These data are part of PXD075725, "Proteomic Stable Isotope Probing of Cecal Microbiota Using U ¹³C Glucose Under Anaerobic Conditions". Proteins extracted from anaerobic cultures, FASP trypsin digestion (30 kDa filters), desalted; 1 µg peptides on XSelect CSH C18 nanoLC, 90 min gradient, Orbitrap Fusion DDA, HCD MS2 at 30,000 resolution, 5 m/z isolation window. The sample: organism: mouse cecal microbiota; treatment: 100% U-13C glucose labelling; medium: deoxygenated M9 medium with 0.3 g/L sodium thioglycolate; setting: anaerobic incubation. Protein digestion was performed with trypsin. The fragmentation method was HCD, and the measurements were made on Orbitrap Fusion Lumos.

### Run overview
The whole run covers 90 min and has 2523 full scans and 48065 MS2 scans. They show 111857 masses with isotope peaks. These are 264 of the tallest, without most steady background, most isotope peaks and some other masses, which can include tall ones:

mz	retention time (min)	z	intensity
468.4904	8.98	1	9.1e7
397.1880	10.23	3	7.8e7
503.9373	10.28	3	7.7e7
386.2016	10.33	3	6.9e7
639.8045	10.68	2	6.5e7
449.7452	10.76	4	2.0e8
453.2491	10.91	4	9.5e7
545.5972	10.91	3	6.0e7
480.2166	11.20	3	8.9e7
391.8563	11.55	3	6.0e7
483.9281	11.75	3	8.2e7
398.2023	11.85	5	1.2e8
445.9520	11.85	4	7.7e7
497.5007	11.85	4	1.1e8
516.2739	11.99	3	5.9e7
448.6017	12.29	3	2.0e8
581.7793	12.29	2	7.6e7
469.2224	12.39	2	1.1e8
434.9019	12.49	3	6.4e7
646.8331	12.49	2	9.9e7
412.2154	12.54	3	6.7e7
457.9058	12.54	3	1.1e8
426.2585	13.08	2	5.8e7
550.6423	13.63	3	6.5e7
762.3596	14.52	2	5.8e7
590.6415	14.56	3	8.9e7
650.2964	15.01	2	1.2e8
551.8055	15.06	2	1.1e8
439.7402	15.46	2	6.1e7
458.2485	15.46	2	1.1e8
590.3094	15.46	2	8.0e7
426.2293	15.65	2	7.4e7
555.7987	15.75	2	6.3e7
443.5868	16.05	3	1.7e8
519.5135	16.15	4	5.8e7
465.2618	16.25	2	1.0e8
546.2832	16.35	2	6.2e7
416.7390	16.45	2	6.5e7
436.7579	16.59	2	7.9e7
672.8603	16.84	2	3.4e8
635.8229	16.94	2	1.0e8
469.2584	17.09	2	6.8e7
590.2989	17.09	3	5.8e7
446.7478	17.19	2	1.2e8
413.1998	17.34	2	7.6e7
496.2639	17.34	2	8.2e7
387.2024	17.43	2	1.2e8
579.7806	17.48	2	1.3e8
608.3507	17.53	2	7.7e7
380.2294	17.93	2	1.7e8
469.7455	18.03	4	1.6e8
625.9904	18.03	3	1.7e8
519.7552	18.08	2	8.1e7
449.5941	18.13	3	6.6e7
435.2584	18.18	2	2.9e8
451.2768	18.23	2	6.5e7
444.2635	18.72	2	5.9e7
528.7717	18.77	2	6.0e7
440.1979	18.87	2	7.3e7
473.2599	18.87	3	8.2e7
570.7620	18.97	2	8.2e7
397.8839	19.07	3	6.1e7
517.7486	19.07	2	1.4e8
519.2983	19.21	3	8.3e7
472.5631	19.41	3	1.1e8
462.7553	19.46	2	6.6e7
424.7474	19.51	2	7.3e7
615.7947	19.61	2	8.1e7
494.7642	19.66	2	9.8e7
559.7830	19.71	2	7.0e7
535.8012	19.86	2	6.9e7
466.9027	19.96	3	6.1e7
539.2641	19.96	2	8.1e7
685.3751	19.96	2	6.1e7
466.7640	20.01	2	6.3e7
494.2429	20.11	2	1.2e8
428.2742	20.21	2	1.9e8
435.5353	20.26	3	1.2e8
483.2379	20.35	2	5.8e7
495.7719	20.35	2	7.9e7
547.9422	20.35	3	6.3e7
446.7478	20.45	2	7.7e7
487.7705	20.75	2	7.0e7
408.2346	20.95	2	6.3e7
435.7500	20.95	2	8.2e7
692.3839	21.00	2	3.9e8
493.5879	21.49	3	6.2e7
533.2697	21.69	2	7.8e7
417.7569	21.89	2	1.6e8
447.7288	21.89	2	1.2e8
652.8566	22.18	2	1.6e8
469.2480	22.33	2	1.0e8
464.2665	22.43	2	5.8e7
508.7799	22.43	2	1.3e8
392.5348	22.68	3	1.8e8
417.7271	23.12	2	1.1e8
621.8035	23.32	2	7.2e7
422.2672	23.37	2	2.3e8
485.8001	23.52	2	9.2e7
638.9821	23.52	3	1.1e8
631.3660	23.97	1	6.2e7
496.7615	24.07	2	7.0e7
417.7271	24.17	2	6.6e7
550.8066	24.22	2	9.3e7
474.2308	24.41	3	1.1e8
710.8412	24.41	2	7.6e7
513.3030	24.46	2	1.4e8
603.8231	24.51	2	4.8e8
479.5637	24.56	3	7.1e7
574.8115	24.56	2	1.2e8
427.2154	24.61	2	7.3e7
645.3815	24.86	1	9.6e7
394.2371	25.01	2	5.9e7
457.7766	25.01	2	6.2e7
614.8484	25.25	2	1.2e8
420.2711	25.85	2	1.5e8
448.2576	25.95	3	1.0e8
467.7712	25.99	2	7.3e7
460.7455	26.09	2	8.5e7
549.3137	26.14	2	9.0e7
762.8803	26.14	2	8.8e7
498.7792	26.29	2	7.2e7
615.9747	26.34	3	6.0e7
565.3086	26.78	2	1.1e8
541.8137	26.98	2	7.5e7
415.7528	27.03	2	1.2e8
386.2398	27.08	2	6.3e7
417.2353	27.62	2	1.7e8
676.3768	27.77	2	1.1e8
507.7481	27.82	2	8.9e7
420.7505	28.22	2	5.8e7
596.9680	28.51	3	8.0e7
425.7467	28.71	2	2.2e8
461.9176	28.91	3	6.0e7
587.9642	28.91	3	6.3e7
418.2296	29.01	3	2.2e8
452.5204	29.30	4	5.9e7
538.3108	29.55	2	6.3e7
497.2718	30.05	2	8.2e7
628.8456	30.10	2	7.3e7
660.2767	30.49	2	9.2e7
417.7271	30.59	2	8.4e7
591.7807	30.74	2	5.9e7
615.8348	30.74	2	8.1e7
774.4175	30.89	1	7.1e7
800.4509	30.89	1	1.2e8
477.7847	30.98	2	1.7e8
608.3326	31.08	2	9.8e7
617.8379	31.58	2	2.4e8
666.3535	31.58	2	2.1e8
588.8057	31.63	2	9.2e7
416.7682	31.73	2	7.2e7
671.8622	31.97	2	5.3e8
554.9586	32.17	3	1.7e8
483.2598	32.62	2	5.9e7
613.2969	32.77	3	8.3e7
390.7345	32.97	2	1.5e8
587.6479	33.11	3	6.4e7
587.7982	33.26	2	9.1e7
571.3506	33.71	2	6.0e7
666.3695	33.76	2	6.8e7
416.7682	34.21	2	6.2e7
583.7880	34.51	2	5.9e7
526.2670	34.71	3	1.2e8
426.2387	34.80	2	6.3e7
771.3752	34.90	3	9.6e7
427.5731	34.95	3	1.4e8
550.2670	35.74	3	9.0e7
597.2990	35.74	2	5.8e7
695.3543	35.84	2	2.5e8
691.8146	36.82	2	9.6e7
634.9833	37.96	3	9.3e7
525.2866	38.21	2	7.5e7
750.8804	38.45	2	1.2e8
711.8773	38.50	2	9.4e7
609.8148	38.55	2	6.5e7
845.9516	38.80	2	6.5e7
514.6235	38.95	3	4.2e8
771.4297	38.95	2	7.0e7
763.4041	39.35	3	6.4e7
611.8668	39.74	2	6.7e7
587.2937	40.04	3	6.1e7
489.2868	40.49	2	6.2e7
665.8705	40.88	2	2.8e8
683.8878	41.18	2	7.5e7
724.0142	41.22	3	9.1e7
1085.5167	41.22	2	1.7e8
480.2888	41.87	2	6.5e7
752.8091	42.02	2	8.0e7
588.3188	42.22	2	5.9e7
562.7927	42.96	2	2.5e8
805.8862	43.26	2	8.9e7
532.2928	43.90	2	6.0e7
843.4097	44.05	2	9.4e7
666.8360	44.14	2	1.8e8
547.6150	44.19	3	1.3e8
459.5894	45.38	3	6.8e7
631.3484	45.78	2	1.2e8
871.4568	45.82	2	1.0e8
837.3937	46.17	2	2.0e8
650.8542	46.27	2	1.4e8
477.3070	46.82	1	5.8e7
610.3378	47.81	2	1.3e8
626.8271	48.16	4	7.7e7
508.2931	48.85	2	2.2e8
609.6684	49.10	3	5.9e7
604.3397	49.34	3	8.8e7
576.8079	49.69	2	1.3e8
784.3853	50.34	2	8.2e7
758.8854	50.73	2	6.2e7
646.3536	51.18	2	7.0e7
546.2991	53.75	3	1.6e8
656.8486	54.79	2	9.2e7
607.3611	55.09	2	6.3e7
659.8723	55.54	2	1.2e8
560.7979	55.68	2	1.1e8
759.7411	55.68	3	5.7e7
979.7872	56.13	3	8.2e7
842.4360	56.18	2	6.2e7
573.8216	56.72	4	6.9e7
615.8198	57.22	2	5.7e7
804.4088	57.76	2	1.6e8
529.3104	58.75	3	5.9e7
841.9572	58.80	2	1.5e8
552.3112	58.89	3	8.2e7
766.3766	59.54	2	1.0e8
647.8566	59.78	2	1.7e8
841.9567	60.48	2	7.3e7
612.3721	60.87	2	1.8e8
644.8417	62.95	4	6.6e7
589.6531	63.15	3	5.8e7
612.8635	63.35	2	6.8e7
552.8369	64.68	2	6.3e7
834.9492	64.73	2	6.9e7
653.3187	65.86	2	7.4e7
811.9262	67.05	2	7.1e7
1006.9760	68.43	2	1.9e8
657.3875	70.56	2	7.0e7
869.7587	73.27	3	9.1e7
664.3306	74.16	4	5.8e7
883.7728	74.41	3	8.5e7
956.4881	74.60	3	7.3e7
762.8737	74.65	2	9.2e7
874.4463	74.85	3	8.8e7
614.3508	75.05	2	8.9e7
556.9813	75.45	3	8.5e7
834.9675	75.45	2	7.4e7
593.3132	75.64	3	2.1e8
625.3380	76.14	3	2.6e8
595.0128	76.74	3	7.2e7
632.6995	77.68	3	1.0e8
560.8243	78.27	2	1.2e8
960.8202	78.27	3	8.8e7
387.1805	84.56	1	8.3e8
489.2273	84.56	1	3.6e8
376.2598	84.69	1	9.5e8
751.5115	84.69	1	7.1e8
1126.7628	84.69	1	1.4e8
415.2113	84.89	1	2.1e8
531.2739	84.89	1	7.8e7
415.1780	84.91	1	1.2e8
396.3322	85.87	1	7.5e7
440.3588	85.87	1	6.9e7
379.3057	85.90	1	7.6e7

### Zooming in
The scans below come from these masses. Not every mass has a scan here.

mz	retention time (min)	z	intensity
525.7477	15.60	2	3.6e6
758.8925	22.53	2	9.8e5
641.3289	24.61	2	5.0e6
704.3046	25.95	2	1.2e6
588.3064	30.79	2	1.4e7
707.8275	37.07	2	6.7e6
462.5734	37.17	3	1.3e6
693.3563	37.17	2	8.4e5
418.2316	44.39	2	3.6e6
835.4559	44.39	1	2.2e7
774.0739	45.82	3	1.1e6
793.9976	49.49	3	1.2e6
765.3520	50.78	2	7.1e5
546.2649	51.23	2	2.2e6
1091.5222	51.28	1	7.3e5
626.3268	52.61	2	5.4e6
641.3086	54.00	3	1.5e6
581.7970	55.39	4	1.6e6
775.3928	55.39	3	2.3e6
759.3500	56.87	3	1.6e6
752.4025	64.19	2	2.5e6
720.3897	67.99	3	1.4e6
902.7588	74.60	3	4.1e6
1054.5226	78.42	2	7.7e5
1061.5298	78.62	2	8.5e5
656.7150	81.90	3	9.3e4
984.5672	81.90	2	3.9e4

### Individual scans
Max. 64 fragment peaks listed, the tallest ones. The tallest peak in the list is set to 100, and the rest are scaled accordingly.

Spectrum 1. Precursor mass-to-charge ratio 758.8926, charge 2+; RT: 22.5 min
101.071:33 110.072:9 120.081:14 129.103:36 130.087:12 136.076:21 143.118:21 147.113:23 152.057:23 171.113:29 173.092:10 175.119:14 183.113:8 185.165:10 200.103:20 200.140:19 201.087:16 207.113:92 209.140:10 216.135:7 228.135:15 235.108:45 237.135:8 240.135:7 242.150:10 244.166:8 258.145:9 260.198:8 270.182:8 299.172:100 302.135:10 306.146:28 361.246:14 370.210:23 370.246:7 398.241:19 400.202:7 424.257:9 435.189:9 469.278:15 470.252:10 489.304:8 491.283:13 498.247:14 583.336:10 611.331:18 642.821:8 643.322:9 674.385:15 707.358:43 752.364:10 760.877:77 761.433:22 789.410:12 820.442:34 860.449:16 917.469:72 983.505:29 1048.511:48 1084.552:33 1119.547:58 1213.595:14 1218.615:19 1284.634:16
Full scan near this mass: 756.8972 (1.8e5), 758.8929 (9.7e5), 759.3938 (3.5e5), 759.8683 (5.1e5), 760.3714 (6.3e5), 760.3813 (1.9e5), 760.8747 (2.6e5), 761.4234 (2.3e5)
Assignments: 101.071 (imm. Q) | 129.103 (y1-H2O) | 130.087 (y1-NH3) | 143.118 (a2) | 147.113 (y1) | 171.113 (b2) | 260.198 (y2) | 299.172 (b3) | 361.246 (y3) | 370.210 (internal-AQVA) | 370.246 (a4) | 398.241 (b4) | 469.278 (b5) | 489.304 (y4) | 674.385 (y6) | 789.410 (y7) | 860.449 (y8) | 917.469 (y9) | 1048.511 (y10) | 1119.547 (y11) | 1218.615 (y12)
Sequence: VAQVAMGADNAQTLK - 0.99

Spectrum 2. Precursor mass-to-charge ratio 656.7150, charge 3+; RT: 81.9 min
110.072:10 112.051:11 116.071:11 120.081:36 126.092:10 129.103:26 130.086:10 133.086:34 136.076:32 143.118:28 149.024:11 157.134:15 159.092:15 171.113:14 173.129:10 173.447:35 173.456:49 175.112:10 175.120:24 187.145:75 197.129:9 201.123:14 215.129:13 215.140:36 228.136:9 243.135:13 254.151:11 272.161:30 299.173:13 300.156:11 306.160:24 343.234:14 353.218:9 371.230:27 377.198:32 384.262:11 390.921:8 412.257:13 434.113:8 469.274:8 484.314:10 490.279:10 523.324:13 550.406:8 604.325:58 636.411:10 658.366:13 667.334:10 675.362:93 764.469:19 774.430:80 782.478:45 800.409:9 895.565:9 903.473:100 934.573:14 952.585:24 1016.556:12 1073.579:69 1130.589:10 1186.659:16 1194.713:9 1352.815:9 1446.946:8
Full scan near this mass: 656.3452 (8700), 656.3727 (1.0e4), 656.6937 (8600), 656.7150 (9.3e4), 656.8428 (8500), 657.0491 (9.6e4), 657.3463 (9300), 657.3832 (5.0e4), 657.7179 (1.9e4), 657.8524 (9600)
Assignments: 143.118 (internal-LG-CO) | 171.113 (internal-LG) | 175.120 (y1) | 187.145 (a2) | 197.129 (b2-H2O) | 215.140 (b2) | 228.136 (internal-NL) | 243.135 (internal-IE) | 254.151 (b3-H2O) | 272.161 (b3) | 299.173 (internal-ANL) | 300.156 (internal-GIE) | 306.160 (y2) | 343.234 (a4) | 353.218 (b4-H2O) | 371.230 (b4) | 377.198 (y3) | 484.314 (b5) | 490.279 (y4) | 523.324 (b6-H2O) | 604.325 (y5) | 636.411 (b7-H2O) | 675.362 (y6) | 764.469 (b9-H2O) | 774.430 (y7) | 782.478 (b9) | 895.565 (b10) | 903.473 (y8) | 934.573 (b11-H2O) | 952.585 (b11) | 1016.556 (y9) | 1073.579 (y10) | 1186.659 (y11) | 1194.713 (b13)
Sequence: TLGVIGLGAIGIEVANLAMR - 0.99

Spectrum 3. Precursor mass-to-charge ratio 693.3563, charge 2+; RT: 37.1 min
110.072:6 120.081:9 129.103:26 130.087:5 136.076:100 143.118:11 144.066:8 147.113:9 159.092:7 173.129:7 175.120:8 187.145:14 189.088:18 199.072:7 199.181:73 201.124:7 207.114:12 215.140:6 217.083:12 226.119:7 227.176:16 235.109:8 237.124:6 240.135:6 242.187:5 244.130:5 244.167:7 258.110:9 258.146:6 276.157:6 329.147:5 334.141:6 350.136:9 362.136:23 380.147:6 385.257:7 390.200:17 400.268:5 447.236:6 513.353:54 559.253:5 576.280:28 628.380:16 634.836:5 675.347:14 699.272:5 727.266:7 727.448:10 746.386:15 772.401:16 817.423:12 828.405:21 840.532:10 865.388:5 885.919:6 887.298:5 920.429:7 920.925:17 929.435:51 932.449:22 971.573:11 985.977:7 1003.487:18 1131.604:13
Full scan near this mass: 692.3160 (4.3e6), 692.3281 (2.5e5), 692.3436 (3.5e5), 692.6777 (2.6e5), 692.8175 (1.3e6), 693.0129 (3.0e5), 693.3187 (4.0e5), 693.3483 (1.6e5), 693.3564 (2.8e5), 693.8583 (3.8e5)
Assignments: 129.103 (y1-H2O) | 130.087 (y1-NH3) | 147.113 (y1) | 159.092 (imm. W) | 226.119 (b2-H2O) | 244.130 (b2) | 447.236 (y4) | 675.347 (y6) | 772.401 (y7)
Sequence: DKQEIPLDWGGK - 0.90
Probably co-isolated: DTYADAAVWNEK (2+, m/z 691.81): 217.083 (b2) | 276.157 (y2) | 380.147 (b3) | 390.200 (y3) | 576.280 (y4) | 746.386 (y6) | 817.423 (y7) | 932.449 (y8) | 1003.487 (y9)

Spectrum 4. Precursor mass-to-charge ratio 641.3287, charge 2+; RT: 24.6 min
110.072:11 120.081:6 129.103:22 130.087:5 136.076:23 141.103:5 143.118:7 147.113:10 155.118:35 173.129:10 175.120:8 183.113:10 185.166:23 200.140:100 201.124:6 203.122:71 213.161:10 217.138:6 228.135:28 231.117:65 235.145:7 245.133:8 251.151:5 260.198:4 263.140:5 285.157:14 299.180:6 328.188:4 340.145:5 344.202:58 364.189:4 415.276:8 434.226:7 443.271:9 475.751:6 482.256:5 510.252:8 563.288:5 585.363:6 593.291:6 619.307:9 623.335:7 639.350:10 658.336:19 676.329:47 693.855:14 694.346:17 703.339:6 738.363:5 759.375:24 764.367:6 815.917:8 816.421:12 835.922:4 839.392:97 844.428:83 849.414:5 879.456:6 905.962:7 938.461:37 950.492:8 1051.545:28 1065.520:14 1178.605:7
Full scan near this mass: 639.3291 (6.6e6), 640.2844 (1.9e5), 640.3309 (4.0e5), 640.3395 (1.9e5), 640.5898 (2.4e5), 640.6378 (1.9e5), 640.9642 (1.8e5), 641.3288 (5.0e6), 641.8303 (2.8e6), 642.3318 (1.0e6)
Assignments: 129.103 (y1-H2O) | 130.087 (y1-NH3) | 136.076 (imm. Y) | 147.113 (y1) | 185.166 (internal-LV-CO) | 203.122 (a2) | 213.161 (internal-LV) | 217.138 (internal-ML-CO) | 231.117 (b2) | 235.145 (internal-VY-CO) | 245.133 (internal-ML) | 263.140 (internal-VY) | 344.202 (b3) | 415.276 (a4) | 434.226 (y4) | 443.271 (b4) | 619.307 (y6) | 676.329 (y7) | 839.392 (y8) | 938.461 (y9) | 1051.545 (y10)
Sequence: VMLVYGGQSAEK - 0.99

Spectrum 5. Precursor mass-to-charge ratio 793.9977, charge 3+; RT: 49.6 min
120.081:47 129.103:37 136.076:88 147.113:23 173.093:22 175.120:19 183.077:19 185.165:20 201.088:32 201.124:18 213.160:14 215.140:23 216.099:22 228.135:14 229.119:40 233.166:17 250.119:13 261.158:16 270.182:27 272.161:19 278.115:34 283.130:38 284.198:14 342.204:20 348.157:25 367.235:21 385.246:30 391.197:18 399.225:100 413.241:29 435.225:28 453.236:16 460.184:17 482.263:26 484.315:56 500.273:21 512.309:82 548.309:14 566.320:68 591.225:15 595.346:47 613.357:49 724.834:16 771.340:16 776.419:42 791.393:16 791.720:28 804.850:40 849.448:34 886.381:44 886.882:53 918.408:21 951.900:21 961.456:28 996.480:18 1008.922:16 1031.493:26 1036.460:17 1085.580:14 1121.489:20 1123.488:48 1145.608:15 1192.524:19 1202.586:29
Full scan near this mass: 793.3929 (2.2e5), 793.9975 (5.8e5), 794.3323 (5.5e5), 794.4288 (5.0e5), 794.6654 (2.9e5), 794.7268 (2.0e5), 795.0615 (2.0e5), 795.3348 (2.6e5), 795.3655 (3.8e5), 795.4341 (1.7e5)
Assignments: 120.081 (imm. F) | 136.076 (imm. Y) | 173.093 (a2) | 175.120 (y1) | 183.077 (b2-H2O) | 201.088 (b2) | 284.198 (internal-GIL) | 391.197 (y3) | 460.184 (b4-H2O) | 591.225 (b5-H2O) | 724.834 (y12++) | 771.340 (y6) | 804.850 (y13++) | 886.381 (y14++) | 886.882 (y14++ isotope) | 918.408 (y7) | 951.900 (y15++) | 1008.922 (y16++) | 1031.493 (y8)
Sequence: EAYNMYC[Carbamidomethyl]C[Carbamidomethyl]SGILFNHESER - 0.98

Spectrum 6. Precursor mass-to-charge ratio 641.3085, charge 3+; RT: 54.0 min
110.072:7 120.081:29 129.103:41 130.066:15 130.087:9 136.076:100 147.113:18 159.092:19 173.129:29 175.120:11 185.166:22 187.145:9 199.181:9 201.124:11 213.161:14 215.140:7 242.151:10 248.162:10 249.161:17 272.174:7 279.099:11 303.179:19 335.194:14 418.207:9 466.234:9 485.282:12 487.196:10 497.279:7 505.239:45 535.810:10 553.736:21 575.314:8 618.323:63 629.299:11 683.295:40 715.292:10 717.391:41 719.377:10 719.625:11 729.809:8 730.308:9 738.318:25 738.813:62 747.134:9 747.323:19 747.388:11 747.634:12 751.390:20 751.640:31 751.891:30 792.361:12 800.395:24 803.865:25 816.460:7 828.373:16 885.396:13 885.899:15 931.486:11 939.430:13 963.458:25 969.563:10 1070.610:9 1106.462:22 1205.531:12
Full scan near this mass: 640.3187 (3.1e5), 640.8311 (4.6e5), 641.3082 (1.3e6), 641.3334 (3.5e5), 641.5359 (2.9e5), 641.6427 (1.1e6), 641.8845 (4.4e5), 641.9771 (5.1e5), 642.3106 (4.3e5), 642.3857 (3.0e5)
Assignments: 110.072 (imm. H) | 136.076 (imm. Y) | 175.120 (y1) | 303.179 (y3) | 418.207 (y4) | 487.196 (b4) | 505.239 (y5) | 553.736 (b9++) | 618.323 (y6) | 715.292 (b6) | 717.391 (y7) | 816.460 (y8) | 828.373 (b7) | 931.486 (y9) | 1106.462 (b9) | 1205.531 (b10)
Sequence: YGHEPMIYDVVISDGAR - 0.99

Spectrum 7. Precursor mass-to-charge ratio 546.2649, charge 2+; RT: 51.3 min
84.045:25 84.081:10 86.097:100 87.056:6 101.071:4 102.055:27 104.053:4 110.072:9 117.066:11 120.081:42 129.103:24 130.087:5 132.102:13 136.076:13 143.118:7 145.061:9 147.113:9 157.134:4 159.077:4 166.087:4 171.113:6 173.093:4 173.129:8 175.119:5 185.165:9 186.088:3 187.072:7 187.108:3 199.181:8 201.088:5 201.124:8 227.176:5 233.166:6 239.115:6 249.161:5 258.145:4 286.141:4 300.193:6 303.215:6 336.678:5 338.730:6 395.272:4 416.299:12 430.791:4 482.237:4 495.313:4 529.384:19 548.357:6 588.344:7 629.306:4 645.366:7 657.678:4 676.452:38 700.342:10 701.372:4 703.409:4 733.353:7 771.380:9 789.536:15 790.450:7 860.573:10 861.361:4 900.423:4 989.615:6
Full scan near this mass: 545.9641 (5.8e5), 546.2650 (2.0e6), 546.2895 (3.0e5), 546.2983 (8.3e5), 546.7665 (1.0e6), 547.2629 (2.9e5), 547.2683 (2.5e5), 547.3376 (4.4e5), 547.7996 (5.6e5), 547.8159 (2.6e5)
Assignments: 84.045 (imm. Q-NH3) | 86.097 (imm. L/I) | 101.071 (imm. Q) | 104.053 (imm. M) | 132.102 (y1) | 143.118 (a2) | 171.113 (b2) | 258.145 (a3) | 286.141 (b3) | 861.361 (b9)
Sequence: VADAMMGQGVI - 0.90

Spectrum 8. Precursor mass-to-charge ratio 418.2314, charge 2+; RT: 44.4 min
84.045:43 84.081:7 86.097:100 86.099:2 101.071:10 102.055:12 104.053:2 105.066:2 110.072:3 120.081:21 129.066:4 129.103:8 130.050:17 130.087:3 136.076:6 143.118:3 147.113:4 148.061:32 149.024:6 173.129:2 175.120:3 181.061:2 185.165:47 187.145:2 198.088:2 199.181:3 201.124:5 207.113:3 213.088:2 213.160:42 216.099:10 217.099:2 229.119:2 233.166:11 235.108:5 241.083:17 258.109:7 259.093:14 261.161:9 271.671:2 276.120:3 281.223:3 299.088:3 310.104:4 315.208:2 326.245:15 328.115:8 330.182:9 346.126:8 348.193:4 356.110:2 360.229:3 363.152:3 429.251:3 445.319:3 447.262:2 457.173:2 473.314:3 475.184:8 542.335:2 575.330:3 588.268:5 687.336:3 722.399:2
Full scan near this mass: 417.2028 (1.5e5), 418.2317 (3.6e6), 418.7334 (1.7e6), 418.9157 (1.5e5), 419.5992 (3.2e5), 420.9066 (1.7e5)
Assignments: 84.045 (imm. E-H2O) | 86.097 (imm. L/I) | 101.071 (imm. Q) | 102.055 (imm. E) | 120.081 (imm. F) | 130.050 (y1-H2O) | 148.061 (y1) | 185.165 (a2) | 198.088 (internal-SQ-H2O) | 207.113 (internal-FS-CO) | 213.160 (b2) | 216.099 (internal-SQ) | 217.099 (internal-FS-H2O) | 233.166 (internal-IF-CO) | 235.108 (internal-FS) | 258.109 (y2-H2O) | 259.093 (y2-NH3) | 261.161 (internal-IF) | 276.120 (y2) | 326.245 (b3) | 330.182 (internal-IFS-H2O) | 346.126 (y3-NH3) | 348.193 (internal-IFS) | 360.229 (internal-VIF) | 363.152 (y3) | 445.319 (a4) | 447.262 (internal-VIFS) | 473.314 (b4) | 542.335 (b5-H2O)
Sequence: IVIFSQE - 0.98

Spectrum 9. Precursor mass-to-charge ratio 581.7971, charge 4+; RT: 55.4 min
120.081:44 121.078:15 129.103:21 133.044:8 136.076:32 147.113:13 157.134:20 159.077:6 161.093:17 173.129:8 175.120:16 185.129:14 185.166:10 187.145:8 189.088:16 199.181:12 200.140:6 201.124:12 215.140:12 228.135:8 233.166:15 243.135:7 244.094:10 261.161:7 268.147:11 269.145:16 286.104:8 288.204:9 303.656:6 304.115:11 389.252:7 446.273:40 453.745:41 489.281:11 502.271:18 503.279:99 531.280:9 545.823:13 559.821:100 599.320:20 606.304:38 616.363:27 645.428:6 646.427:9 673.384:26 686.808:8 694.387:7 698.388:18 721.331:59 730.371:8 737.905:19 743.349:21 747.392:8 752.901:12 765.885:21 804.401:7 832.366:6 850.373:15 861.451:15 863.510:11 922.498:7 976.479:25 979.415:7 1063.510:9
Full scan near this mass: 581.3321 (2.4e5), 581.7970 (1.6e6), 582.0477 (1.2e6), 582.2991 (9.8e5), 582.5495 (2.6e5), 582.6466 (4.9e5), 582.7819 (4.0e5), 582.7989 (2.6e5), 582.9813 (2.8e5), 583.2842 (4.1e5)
Assignments: 133.044 (imm. C(cam)) | 159.077 (internal-GT) | 175.120 (y1) | 187.145 (internal-TL-CO) | 200.140 (internal-IN-CO) | 215.140 (internal-TL) | 228.135 (internal-IN) | 244.094 (internal-NE) | 288.204 (y2) | 303.656 (y5++) | 389.252 (y3) | 446.273 (y4) | 453.745 (b8++) | 503.279 (b9++) | 559.821 (b10++) | 606.304 (y5) | 616.363 (b11++) | 673.384 (b12++) | 721.331 (y6) | 737.905 (b13++) | 832.366 (y7-H2O) | 850.373 (y7) | 979.415 (y8)
Sequence: RLVDVAHDVIINEEDC[Carbamidomethyl]GTLR - 0.99

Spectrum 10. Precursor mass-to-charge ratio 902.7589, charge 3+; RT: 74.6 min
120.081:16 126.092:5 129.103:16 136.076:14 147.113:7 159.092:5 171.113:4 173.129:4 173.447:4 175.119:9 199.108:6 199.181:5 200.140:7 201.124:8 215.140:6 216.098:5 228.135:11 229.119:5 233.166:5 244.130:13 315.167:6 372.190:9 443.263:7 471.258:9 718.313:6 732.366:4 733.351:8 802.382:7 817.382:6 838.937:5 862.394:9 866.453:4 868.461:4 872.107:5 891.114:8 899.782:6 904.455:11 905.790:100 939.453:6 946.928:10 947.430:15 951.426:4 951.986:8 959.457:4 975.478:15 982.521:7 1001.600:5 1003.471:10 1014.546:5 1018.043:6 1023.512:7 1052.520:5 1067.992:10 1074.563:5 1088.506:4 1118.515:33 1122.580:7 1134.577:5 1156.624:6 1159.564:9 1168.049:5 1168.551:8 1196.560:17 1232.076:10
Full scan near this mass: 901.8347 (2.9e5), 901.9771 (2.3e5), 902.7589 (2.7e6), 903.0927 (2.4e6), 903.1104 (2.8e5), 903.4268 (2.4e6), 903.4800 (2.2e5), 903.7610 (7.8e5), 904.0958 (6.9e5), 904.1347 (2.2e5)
Assignments: 175.119 (y1) | 228.135 (internal-GVA) | 244.130 (b3) | 315.167 (b4) | 372.190 (b5) | 443.263 (a6) | 471.258 (b6) | 718.313 (y6) | 802.382 (y14++) | 817.382 (y7) | 946.928 (y17++) | 947.430 (y17++ isotope) | 959.457 (y9) | 1003.471 (y18++) | 1067.992 (y19++) | 1088.506 (y10) | 1118.515 (y20++) | 1168.049 (y21++) | 1168.551 (y21++ isotope) | 1196.560 (y22++) | 1232.076 (y23++)
Sequence: SGVAGVTEISSDMRDIEAAVENGNER - 0.99

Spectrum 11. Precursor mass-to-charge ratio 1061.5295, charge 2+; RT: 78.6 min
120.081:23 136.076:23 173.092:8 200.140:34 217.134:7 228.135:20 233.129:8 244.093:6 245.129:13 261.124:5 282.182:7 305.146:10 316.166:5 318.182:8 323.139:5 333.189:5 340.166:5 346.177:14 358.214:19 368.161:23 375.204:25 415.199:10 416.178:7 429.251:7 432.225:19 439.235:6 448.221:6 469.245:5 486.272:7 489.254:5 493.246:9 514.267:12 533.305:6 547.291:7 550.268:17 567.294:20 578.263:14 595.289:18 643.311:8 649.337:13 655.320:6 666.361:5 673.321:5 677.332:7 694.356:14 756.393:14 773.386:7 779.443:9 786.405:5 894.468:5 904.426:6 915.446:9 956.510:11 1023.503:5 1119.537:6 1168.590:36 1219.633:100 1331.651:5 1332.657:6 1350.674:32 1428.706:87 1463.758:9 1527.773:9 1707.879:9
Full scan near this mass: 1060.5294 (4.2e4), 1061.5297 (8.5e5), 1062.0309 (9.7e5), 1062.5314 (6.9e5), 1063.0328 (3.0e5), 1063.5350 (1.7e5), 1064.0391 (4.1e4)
Assignments: -
Sequence: none found

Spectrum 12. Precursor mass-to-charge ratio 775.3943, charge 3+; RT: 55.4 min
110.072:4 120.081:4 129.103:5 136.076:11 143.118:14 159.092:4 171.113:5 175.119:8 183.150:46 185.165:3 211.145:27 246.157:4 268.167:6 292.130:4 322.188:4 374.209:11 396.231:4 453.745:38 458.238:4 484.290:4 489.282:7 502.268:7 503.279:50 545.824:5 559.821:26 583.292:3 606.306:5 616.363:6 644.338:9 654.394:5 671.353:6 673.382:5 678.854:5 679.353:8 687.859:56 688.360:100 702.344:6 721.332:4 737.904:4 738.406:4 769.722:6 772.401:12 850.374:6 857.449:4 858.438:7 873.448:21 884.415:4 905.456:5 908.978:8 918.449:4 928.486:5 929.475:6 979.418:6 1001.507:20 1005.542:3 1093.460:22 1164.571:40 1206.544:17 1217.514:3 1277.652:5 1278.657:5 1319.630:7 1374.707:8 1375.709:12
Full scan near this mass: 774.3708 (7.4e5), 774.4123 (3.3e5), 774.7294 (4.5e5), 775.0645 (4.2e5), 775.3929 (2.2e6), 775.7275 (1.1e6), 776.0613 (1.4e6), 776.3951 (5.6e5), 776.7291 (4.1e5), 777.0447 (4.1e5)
The same neutral mass as scan 9, at another charge and at about the same time. Shared peaks include that scan's b11++, b12++, b13++, y1, y5, y6, y7 and y8.
Assignments: 110.072 (imm. H) | 175.119 (y1) | 396.231 (b7++) | 453.745 (b8++) | 484.290 (b4) | 503.279 (b9++) | 559.821 (b10++) | 606.306 (y5) | 616.363 (b11++) | 654.394 (b6) | 673.382 (b12++) | 721.332 (y6) | 737.904 (b13++) | 738.406 (b13++ isotope) | 769.722 (p-NH3+++) | 850.374 (y7) | 979.418 (y8) | 1005.542 (b9) | 1093.460 (y9) | 1206.544 (y10) | 1319.630 (y11)
Sequence: RLVDVAHDVIINEEDC[Carbamidomethyl]GTLR - 0.99

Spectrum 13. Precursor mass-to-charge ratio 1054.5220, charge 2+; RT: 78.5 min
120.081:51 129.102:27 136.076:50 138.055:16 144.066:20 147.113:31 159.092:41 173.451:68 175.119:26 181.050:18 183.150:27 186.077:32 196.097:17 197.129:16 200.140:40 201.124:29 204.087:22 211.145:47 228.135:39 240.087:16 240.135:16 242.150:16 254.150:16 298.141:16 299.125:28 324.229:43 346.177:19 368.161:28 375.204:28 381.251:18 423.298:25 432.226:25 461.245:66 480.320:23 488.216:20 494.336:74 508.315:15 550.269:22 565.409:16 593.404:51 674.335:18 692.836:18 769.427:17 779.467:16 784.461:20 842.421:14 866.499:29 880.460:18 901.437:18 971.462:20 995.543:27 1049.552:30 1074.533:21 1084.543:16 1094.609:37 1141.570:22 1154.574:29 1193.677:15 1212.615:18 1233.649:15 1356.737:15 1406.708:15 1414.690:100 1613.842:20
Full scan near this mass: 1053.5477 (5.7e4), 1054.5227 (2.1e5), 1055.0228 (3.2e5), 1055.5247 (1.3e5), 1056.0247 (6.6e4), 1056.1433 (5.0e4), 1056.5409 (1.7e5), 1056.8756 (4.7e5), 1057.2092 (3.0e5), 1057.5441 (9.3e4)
Assignments: 120.081 (imm. F) | 129.102 (y1-H2O) | 136.076 (imm. Y) | 147.113 (y1) | 200.140 (a2) | 228.135 (b2) | 368.161 (internal-FGY) | 375.204 (b3) | 432.226 (b4) | 1154.574 (y10) | 1414.690 (y12)
Sequence: NLFGYVPYPDSVLEGFYK - 0.90

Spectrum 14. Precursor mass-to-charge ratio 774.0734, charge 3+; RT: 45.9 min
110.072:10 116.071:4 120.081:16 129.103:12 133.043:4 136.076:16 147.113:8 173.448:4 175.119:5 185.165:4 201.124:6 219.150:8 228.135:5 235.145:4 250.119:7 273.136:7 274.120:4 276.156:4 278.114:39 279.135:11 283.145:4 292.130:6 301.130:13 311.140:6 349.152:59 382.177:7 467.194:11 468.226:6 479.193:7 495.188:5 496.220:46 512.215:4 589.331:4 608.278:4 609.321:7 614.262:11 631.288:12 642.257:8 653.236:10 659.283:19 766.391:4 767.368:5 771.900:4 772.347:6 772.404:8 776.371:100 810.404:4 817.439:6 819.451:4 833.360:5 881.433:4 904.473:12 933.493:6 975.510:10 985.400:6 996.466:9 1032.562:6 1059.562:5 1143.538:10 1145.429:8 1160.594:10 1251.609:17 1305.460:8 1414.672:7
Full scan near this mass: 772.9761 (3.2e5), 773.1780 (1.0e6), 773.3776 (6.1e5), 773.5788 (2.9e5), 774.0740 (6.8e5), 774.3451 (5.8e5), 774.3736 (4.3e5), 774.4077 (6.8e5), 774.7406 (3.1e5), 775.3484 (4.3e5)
Assignments: 110.072 (imm. H) | 175.119 (y1) | 589.331 (y5) | 609.321 (b5) | 817.439 (y7) | 819.451 (b7) | 904.473 (y8) | 933.493 (b9) | 975.510 (y9) | 1032.562 (b10) | 1160.594 (y11)
Sequence: VMIHQPLGGVQGQASDIEITAR - 0.90
Probably co-isolated: FGSLFDATQTM[Oxidation]VSK (2+, m/z 774.37): 147.113 (y1) | 292.130 (b3) | 810.404 (y7) | 881.433 (y8) | 996.466 (y9) | 1143.538 (y10)

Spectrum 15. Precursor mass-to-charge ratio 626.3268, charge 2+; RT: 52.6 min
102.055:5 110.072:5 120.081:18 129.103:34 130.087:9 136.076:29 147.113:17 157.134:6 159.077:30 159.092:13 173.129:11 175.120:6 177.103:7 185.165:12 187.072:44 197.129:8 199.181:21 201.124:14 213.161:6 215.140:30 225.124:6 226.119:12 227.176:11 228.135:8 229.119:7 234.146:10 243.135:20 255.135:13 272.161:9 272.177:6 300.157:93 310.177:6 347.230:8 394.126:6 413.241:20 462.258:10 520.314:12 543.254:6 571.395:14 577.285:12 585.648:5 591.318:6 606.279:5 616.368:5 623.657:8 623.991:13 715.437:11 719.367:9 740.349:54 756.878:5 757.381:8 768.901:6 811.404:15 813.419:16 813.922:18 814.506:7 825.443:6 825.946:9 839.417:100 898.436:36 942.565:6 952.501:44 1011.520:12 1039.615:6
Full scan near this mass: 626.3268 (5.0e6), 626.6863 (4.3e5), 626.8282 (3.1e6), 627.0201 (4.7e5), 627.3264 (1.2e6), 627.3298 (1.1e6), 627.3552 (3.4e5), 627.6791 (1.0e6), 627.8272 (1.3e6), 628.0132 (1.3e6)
Assignments: 129.103 (y1-H2O) | 130.087 (y1-NH3) | 136.076 (imm. Y) | 147.113 (y1) | 159.077 (a2) | 173.129 (internal-LS-CO) | 185.165 (internal-IV-CO) | 187.072 (b2) | 199.181 (internal-LI-CO) | 201.124 (internal-LS) | 213.161 (internal-IV) | 227.176 (internal-LI) | 229.119 (internal-DL) | 234.146 (y2) | 272.161 (a3) | 300.157 (b3) | 347.230 (y3) | 394.126 (internal-YDD) | 413.241 (b4) | 462.258 (y4) | 577.285 (y5) | 740.349 (y6) | 839.417 (y7) | 952.501 (y8)
Sequence: DALIVYDDLSK - 0.99

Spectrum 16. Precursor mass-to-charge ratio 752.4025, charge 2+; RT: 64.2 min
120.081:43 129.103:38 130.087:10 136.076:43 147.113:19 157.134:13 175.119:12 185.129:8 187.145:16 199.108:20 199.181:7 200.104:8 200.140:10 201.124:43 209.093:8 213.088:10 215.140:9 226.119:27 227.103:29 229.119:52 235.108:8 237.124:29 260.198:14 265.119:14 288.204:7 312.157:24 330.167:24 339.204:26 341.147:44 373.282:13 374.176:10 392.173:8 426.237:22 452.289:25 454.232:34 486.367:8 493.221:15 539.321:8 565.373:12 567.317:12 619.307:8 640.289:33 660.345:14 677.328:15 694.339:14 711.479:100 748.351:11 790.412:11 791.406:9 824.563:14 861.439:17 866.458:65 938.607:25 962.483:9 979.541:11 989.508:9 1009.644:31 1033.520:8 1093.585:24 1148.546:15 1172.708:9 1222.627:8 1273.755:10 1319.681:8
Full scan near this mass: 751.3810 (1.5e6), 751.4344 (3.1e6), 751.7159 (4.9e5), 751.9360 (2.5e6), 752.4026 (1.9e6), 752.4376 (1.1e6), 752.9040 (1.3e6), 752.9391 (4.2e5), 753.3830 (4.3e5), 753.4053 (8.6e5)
Assignments: 120.081 (imm. F) | 157.134 (a2) | 175.119 (y1) | 185.129 (b2) | 341.147 (internal-PEN) | 392.173 (y3) | 454.232 (internal-PENI) | 493.221 (y4) | 567.317 (internal-PENII) | 640.289 (y5) | 660.345 (y11++) | 866.458 (y7) | 979.541 (y8) | 1093.585 (y9) | 1222.627 (y10) | 1319.681 (y11)
Sequence: LAPENIILFTGC[Carbamidomethyl]R - 0.99

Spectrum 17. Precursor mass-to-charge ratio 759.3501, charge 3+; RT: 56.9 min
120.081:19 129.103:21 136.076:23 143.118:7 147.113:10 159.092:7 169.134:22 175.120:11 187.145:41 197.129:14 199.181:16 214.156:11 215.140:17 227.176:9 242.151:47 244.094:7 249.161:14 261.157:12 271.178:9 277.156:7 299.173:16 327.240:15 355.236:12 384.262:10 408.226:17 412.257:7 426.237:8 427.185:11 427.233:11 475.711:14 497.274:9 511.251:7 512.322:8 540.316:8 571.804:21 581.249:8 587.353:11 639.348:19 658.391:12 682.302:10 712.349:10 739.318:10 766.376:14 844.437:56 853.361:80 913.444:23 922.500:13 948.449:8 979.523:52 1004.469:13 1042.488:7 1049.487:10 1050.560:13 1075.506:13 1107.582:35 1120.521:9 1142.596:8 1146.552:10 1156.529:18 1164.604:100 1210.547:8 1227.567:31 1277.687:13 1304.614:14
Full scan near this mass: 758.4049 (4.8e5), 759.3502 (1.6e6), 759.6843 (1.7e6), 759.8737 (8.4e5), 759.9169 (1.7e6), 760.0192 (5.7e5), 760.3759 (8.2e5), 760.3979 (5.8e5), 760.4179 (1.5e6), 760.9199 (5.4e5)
Assignments: 120.081 (imm. F) | 129.103 (y1-H2O) | 147.113 (y1) | 159.092 (imm. W) | 261.157 (y2) | 408.226 (y3) | 427.185 (b8++) | 475.711 (b9++) | 511.251 (internal-PVANE) | 581.249 (b5) | 682.302 (b6) | 712.349 (y12++) | 739.318 (b7) | 766.376 (y6) | 853.361 (b8) | 913.444 (y7) | 1042.488 (y8) | 1049.487 (b10) | 1120.521 (b11) | 1156.529 (y9) | 1210.547 (y10-NH3) | 1227.567 (y10)
Sequence: HEGAWTGNPVANEFTEQFNK - 0.99
Probably co-isolated: AGIIGGAGYTAGELIR (2+, m/z 759.92): 175.120 (y1) | 242.151 (b3) | 355.236 (b4) | 412.257 (b5) | 540.316 (b7) | 587.353 (y5) | 658.391 (y6) | 922.500 (y8) | 979.523 (y9) | 1050.560 (y10) | 1107.582 (y11) | 1164.604 (y12) | 1277.687 (y13)

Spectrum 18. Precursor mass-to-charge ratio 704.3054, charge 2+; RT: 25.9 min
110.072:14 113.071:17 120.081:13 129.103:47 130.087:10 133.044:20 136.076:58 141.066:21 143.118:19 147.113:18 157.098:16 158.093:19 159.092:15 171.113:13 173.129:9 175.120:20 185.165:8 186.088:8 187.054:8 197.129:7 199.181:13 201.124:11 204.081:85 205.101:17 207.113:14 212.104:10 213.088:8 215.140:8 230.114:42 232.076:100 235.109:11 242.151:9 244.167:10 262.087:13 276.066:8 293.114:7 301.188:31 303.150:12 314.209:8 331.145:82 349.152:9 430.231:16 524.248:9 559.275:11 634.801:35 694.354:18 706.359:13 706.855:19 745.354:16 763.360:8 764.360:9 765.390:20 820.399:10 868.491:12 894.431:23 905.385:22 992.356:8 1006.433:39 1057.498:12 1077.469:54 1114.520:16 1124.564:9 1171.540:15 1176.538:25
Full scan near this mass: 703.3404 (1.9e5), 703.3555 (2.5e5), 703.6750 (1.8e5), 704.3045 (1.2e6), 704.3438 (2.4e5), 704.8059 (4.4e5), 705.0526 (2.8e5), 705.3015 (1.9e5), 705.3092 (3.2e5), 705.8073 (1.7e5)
Assignments: 129.103 (y1-H2O) | 130.087 (y1-NH3) | 133.044 (a1) | 143.118 (internal-AV-CO) | 147.113 (y1) | 159.092 (imm. W) | 171.113 (internal-AV) | 204.081 (a2) | 232.076 (b2) | 242.151 (internal-AVA) | 244.167 (y2) | 262.087 (internal-TC[Carbamidomethyl]) | 301.188 (y3) | 303.150 (a3) | 331.145 (b3) | 430.231 (y4) | 559.275 (y5) | 745.354 (y6) | 905.385 (y7) | 1006.433 (y8) | 1077.469 (y9) | 1176.538 (y10)
Sequence: C[Carbamidomethyl]AVATC[Carbamidomethyl]WEEGPK - 0.99

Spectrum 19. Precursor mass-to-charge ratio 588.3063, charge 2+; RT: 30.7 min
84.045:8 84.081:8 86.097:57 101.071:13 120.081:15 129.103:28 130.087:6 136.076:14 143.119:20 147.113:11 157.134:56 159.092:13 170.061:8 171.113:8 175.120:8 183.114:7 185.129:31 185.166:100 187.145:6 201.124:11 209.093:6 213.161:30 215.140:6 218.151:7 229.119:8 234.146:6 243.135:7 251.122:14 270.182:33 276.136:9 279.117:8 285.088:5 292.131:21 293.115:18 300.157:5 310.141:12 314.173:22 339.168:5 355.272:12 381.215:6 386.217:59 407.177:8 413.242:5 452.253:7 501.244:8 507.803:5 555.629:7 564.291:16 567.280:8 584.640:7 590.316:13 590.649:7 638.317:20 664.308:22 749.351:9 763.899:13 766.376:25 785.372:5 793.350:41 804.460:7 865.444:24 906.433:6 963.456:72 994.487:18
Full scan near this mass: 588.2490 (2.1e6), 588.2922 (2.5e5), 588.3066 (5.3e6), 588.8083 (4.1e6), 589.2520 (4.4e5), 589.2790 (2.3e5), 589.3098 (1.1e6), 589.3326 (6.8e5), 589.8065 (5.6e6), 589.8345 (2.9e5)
Assignments: 84.045 (imm. E-H2O) | 86.097 (imm. L/I) | 136.076 (imm. Y) | 143.119 (internal-IG-CO) | 171.113 (internal-IG) | 175.120 (y1) | 185.166 (a2) | 213.161 (b2) | 215.140 (internal-IE-CO) | 243.135 (internal-IE) | 270.182 (b3) | 293.115 (internal-EY) | 300.157 (internal-GIE) | 386.217 (y3) | 413.242 (internal-IGIE) | 501.244 (y4) | 664.308 (y5) | 793.350 (y6) | 906.433 (y7) | 963.456 (y8)
Sequence: VIGIEYDPNR - 0.99

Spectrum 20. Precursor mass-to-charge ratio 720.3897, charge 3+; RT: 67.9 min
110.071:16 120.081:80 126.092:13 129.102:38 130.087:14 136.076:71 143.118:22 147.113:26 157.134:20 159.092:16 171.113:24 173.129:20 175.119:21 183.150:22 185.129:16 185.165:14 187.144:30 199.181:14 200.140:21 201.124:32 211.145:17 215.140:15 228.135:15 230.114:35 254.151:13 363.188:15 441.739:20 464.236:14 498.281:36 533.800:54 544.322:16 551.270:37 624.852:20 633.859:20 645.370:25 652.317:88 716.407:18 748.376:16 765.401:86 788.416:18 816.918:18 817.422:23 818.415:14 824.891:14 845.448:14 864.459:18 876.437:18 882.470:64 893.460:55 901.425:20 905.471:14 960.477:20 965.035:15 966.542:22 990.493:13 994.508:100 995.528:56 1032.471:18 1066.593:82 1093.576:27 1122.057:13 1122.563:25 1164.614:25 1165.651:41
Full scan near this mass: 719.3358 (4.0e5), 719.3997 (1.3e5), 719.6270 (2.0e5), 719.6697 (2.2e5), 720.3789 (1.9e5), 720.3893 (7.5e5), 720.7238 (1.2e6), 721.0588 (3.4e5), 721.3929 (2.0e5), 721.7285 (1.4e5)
Assignments: 129.102 (y1-H2O) | 130.087 (y1-NH3) | 143.118 (internal-AV-CO) | 147.113 (y1) | 157.134 (internal-IA-CO) | 171.113 (internal-AV) | 173.129 (internal-VT-CO) | 183.150 (internal-PL-CO) | 185.129 (internal-IA) | 187.144 (internal-LT-CO) | 201.124 (internal-VT) | 211.145 (internal-PL) | 215.140 (internal-LT) | 230.114 (internal-TQ) | 363.188 (y3) | 441.739 (b8++) | 464.236 (y4) | 498.281 (b9++) | 533.800 (b10++) | 551.270 (y5) | 624.852 (b12-H2O++) | 633.859 (b12++) | 652.317 (y6) | 748.376 (y7-NH3) | 765.401 (y7) | 864.459 (b8-H2O) | 876.437 (y8-NH3) | 882.470 (b8) | 893.460 (y8) | 994.508 (y9) | 1066.593 (b10) | 1093.576 (y10) | 1164.614 (y11) | 1165.651 (b11)
Sequence: EDGTRPLLIAVTQLTSTSEK - 0.99

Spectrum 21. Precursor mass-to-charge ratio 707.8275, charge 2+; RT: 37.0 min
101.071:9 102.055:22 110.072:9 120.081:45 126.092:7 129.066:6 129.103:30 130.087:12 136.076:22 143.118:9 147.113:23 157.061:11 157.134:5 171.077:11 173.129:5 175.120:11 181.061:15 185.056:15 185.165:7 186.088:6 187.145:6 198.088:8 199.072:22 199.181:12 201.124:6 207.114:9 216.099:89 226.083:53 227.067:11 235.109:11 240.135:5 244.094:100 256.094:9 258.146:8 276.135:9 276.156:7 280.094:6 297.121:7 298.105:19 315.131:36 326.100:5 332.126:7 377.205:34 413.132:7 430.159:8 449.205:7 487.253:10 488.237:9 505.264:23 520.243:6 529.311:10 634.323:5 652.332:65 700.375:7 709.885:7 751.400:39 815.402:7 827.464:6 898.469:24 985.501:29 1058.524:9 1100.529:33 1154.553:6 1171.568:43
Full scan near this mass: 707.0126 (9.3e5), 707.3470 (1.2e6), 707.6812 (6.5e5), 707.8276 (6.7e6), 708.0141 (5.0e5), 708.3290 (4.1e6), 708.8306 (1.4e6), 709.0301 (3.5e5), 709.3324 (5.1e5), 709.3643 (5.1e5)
Assignments: -
Sequence: none found

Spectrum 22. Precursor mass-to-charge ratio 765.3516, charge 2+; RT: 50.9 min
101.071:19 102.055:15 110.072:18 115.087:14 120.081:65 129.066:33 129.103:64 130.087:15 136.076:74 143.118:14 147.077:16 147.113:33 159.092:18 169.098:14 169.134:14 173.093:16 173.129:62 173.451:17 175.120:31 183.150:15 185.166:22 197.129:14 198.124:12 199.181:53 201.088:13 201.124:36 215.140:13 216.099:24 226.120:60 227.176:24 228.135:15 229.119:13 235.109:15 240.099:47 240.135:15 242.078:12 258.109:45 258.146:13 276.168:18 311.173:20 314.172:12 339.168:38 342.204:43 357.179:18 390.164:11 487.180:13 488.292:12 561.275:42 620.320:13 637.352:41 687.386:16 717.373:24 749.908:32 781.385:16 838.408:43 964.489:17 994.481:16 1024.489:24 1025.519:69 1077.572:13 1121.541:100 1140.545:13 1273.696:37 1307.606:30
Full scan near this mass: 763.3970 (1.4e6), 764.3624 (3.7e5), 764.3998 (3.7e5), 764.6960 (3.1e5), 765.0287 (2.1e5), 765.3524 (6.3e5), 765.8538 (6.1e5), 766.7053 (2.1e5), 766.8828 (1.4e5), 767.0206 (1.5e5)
Assignments: 129.103 (y1-H2O) | 130.087 (y1-NH3) | 136.076 (imm. Y) | 147.077 (a2) | 147.113 (y1) | 390.164 (b4) | 487.180 (b5-H2O) | 1025.519 (y9) | 1140.545 (y10)
Sequence: SSNTDPATYMLAMK - 0.60 or anything else - 0.40

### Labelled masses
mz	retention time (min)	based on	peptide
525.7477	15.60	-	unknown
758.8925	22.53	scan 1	VAQVAMGADNAQTLK
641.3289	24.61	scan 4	VMLVYGGQSAEK
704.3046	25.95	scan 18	C[Carbamidomethyl]AVATC[Carbamidomethyl]WEEGPK
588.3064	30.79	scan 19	VIGIEYDPNR
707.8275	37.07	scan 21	unknown
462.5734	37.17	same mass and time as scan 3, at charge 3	DKQEIPLDWGGK
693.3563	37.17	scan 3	DKQEIPLDWGGK
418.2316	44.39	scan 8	IVIFSQE
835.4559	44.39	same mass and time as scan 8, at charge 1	IVIFSQE
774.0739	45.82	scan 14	VMIHQPLGGVQGQASDIEITAR
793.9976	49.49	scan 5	EAYNMYC[Carbamidomethyl]C[Carbamidomethyl]SGILFNHESER
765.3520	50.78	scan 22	SSNTDPATYMLAMK (uncertain)
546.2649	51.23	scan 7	VADAMMGQGVI
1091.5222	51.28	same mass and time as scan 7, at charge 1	VADAMMGQGVI
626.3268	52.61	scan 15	DALIVYDDLSK
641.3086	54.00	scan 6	YGHEPMIYDVVISDGAR
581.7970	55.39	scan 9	RLVDVAHDVIINEEDC[Carbamidomethyl]GTLR
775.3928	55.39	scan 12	RLVDVAHDVIINEEDC[Carbamidomethyl]GTLR
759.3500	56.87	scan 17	HEGAWTGNPVANEFTEQFNK
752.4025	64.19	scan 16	LAPENIILFTGC[Carbamidomethyl]R
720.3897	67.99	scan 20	EDGTRPLLIAVTQLTSTSEK
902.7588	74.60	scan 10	SGVAGVTEISSDMRDIEAAVENGNER
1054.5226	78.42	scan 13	NLFGYVPYPDSVLEGFYK
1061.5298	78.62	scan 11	unknown
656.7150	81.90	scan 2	TLGVIGLGAIGIEVANLAMR
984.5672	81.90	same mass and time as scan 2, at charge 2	TLGVIGLGAIGIEVANLAMR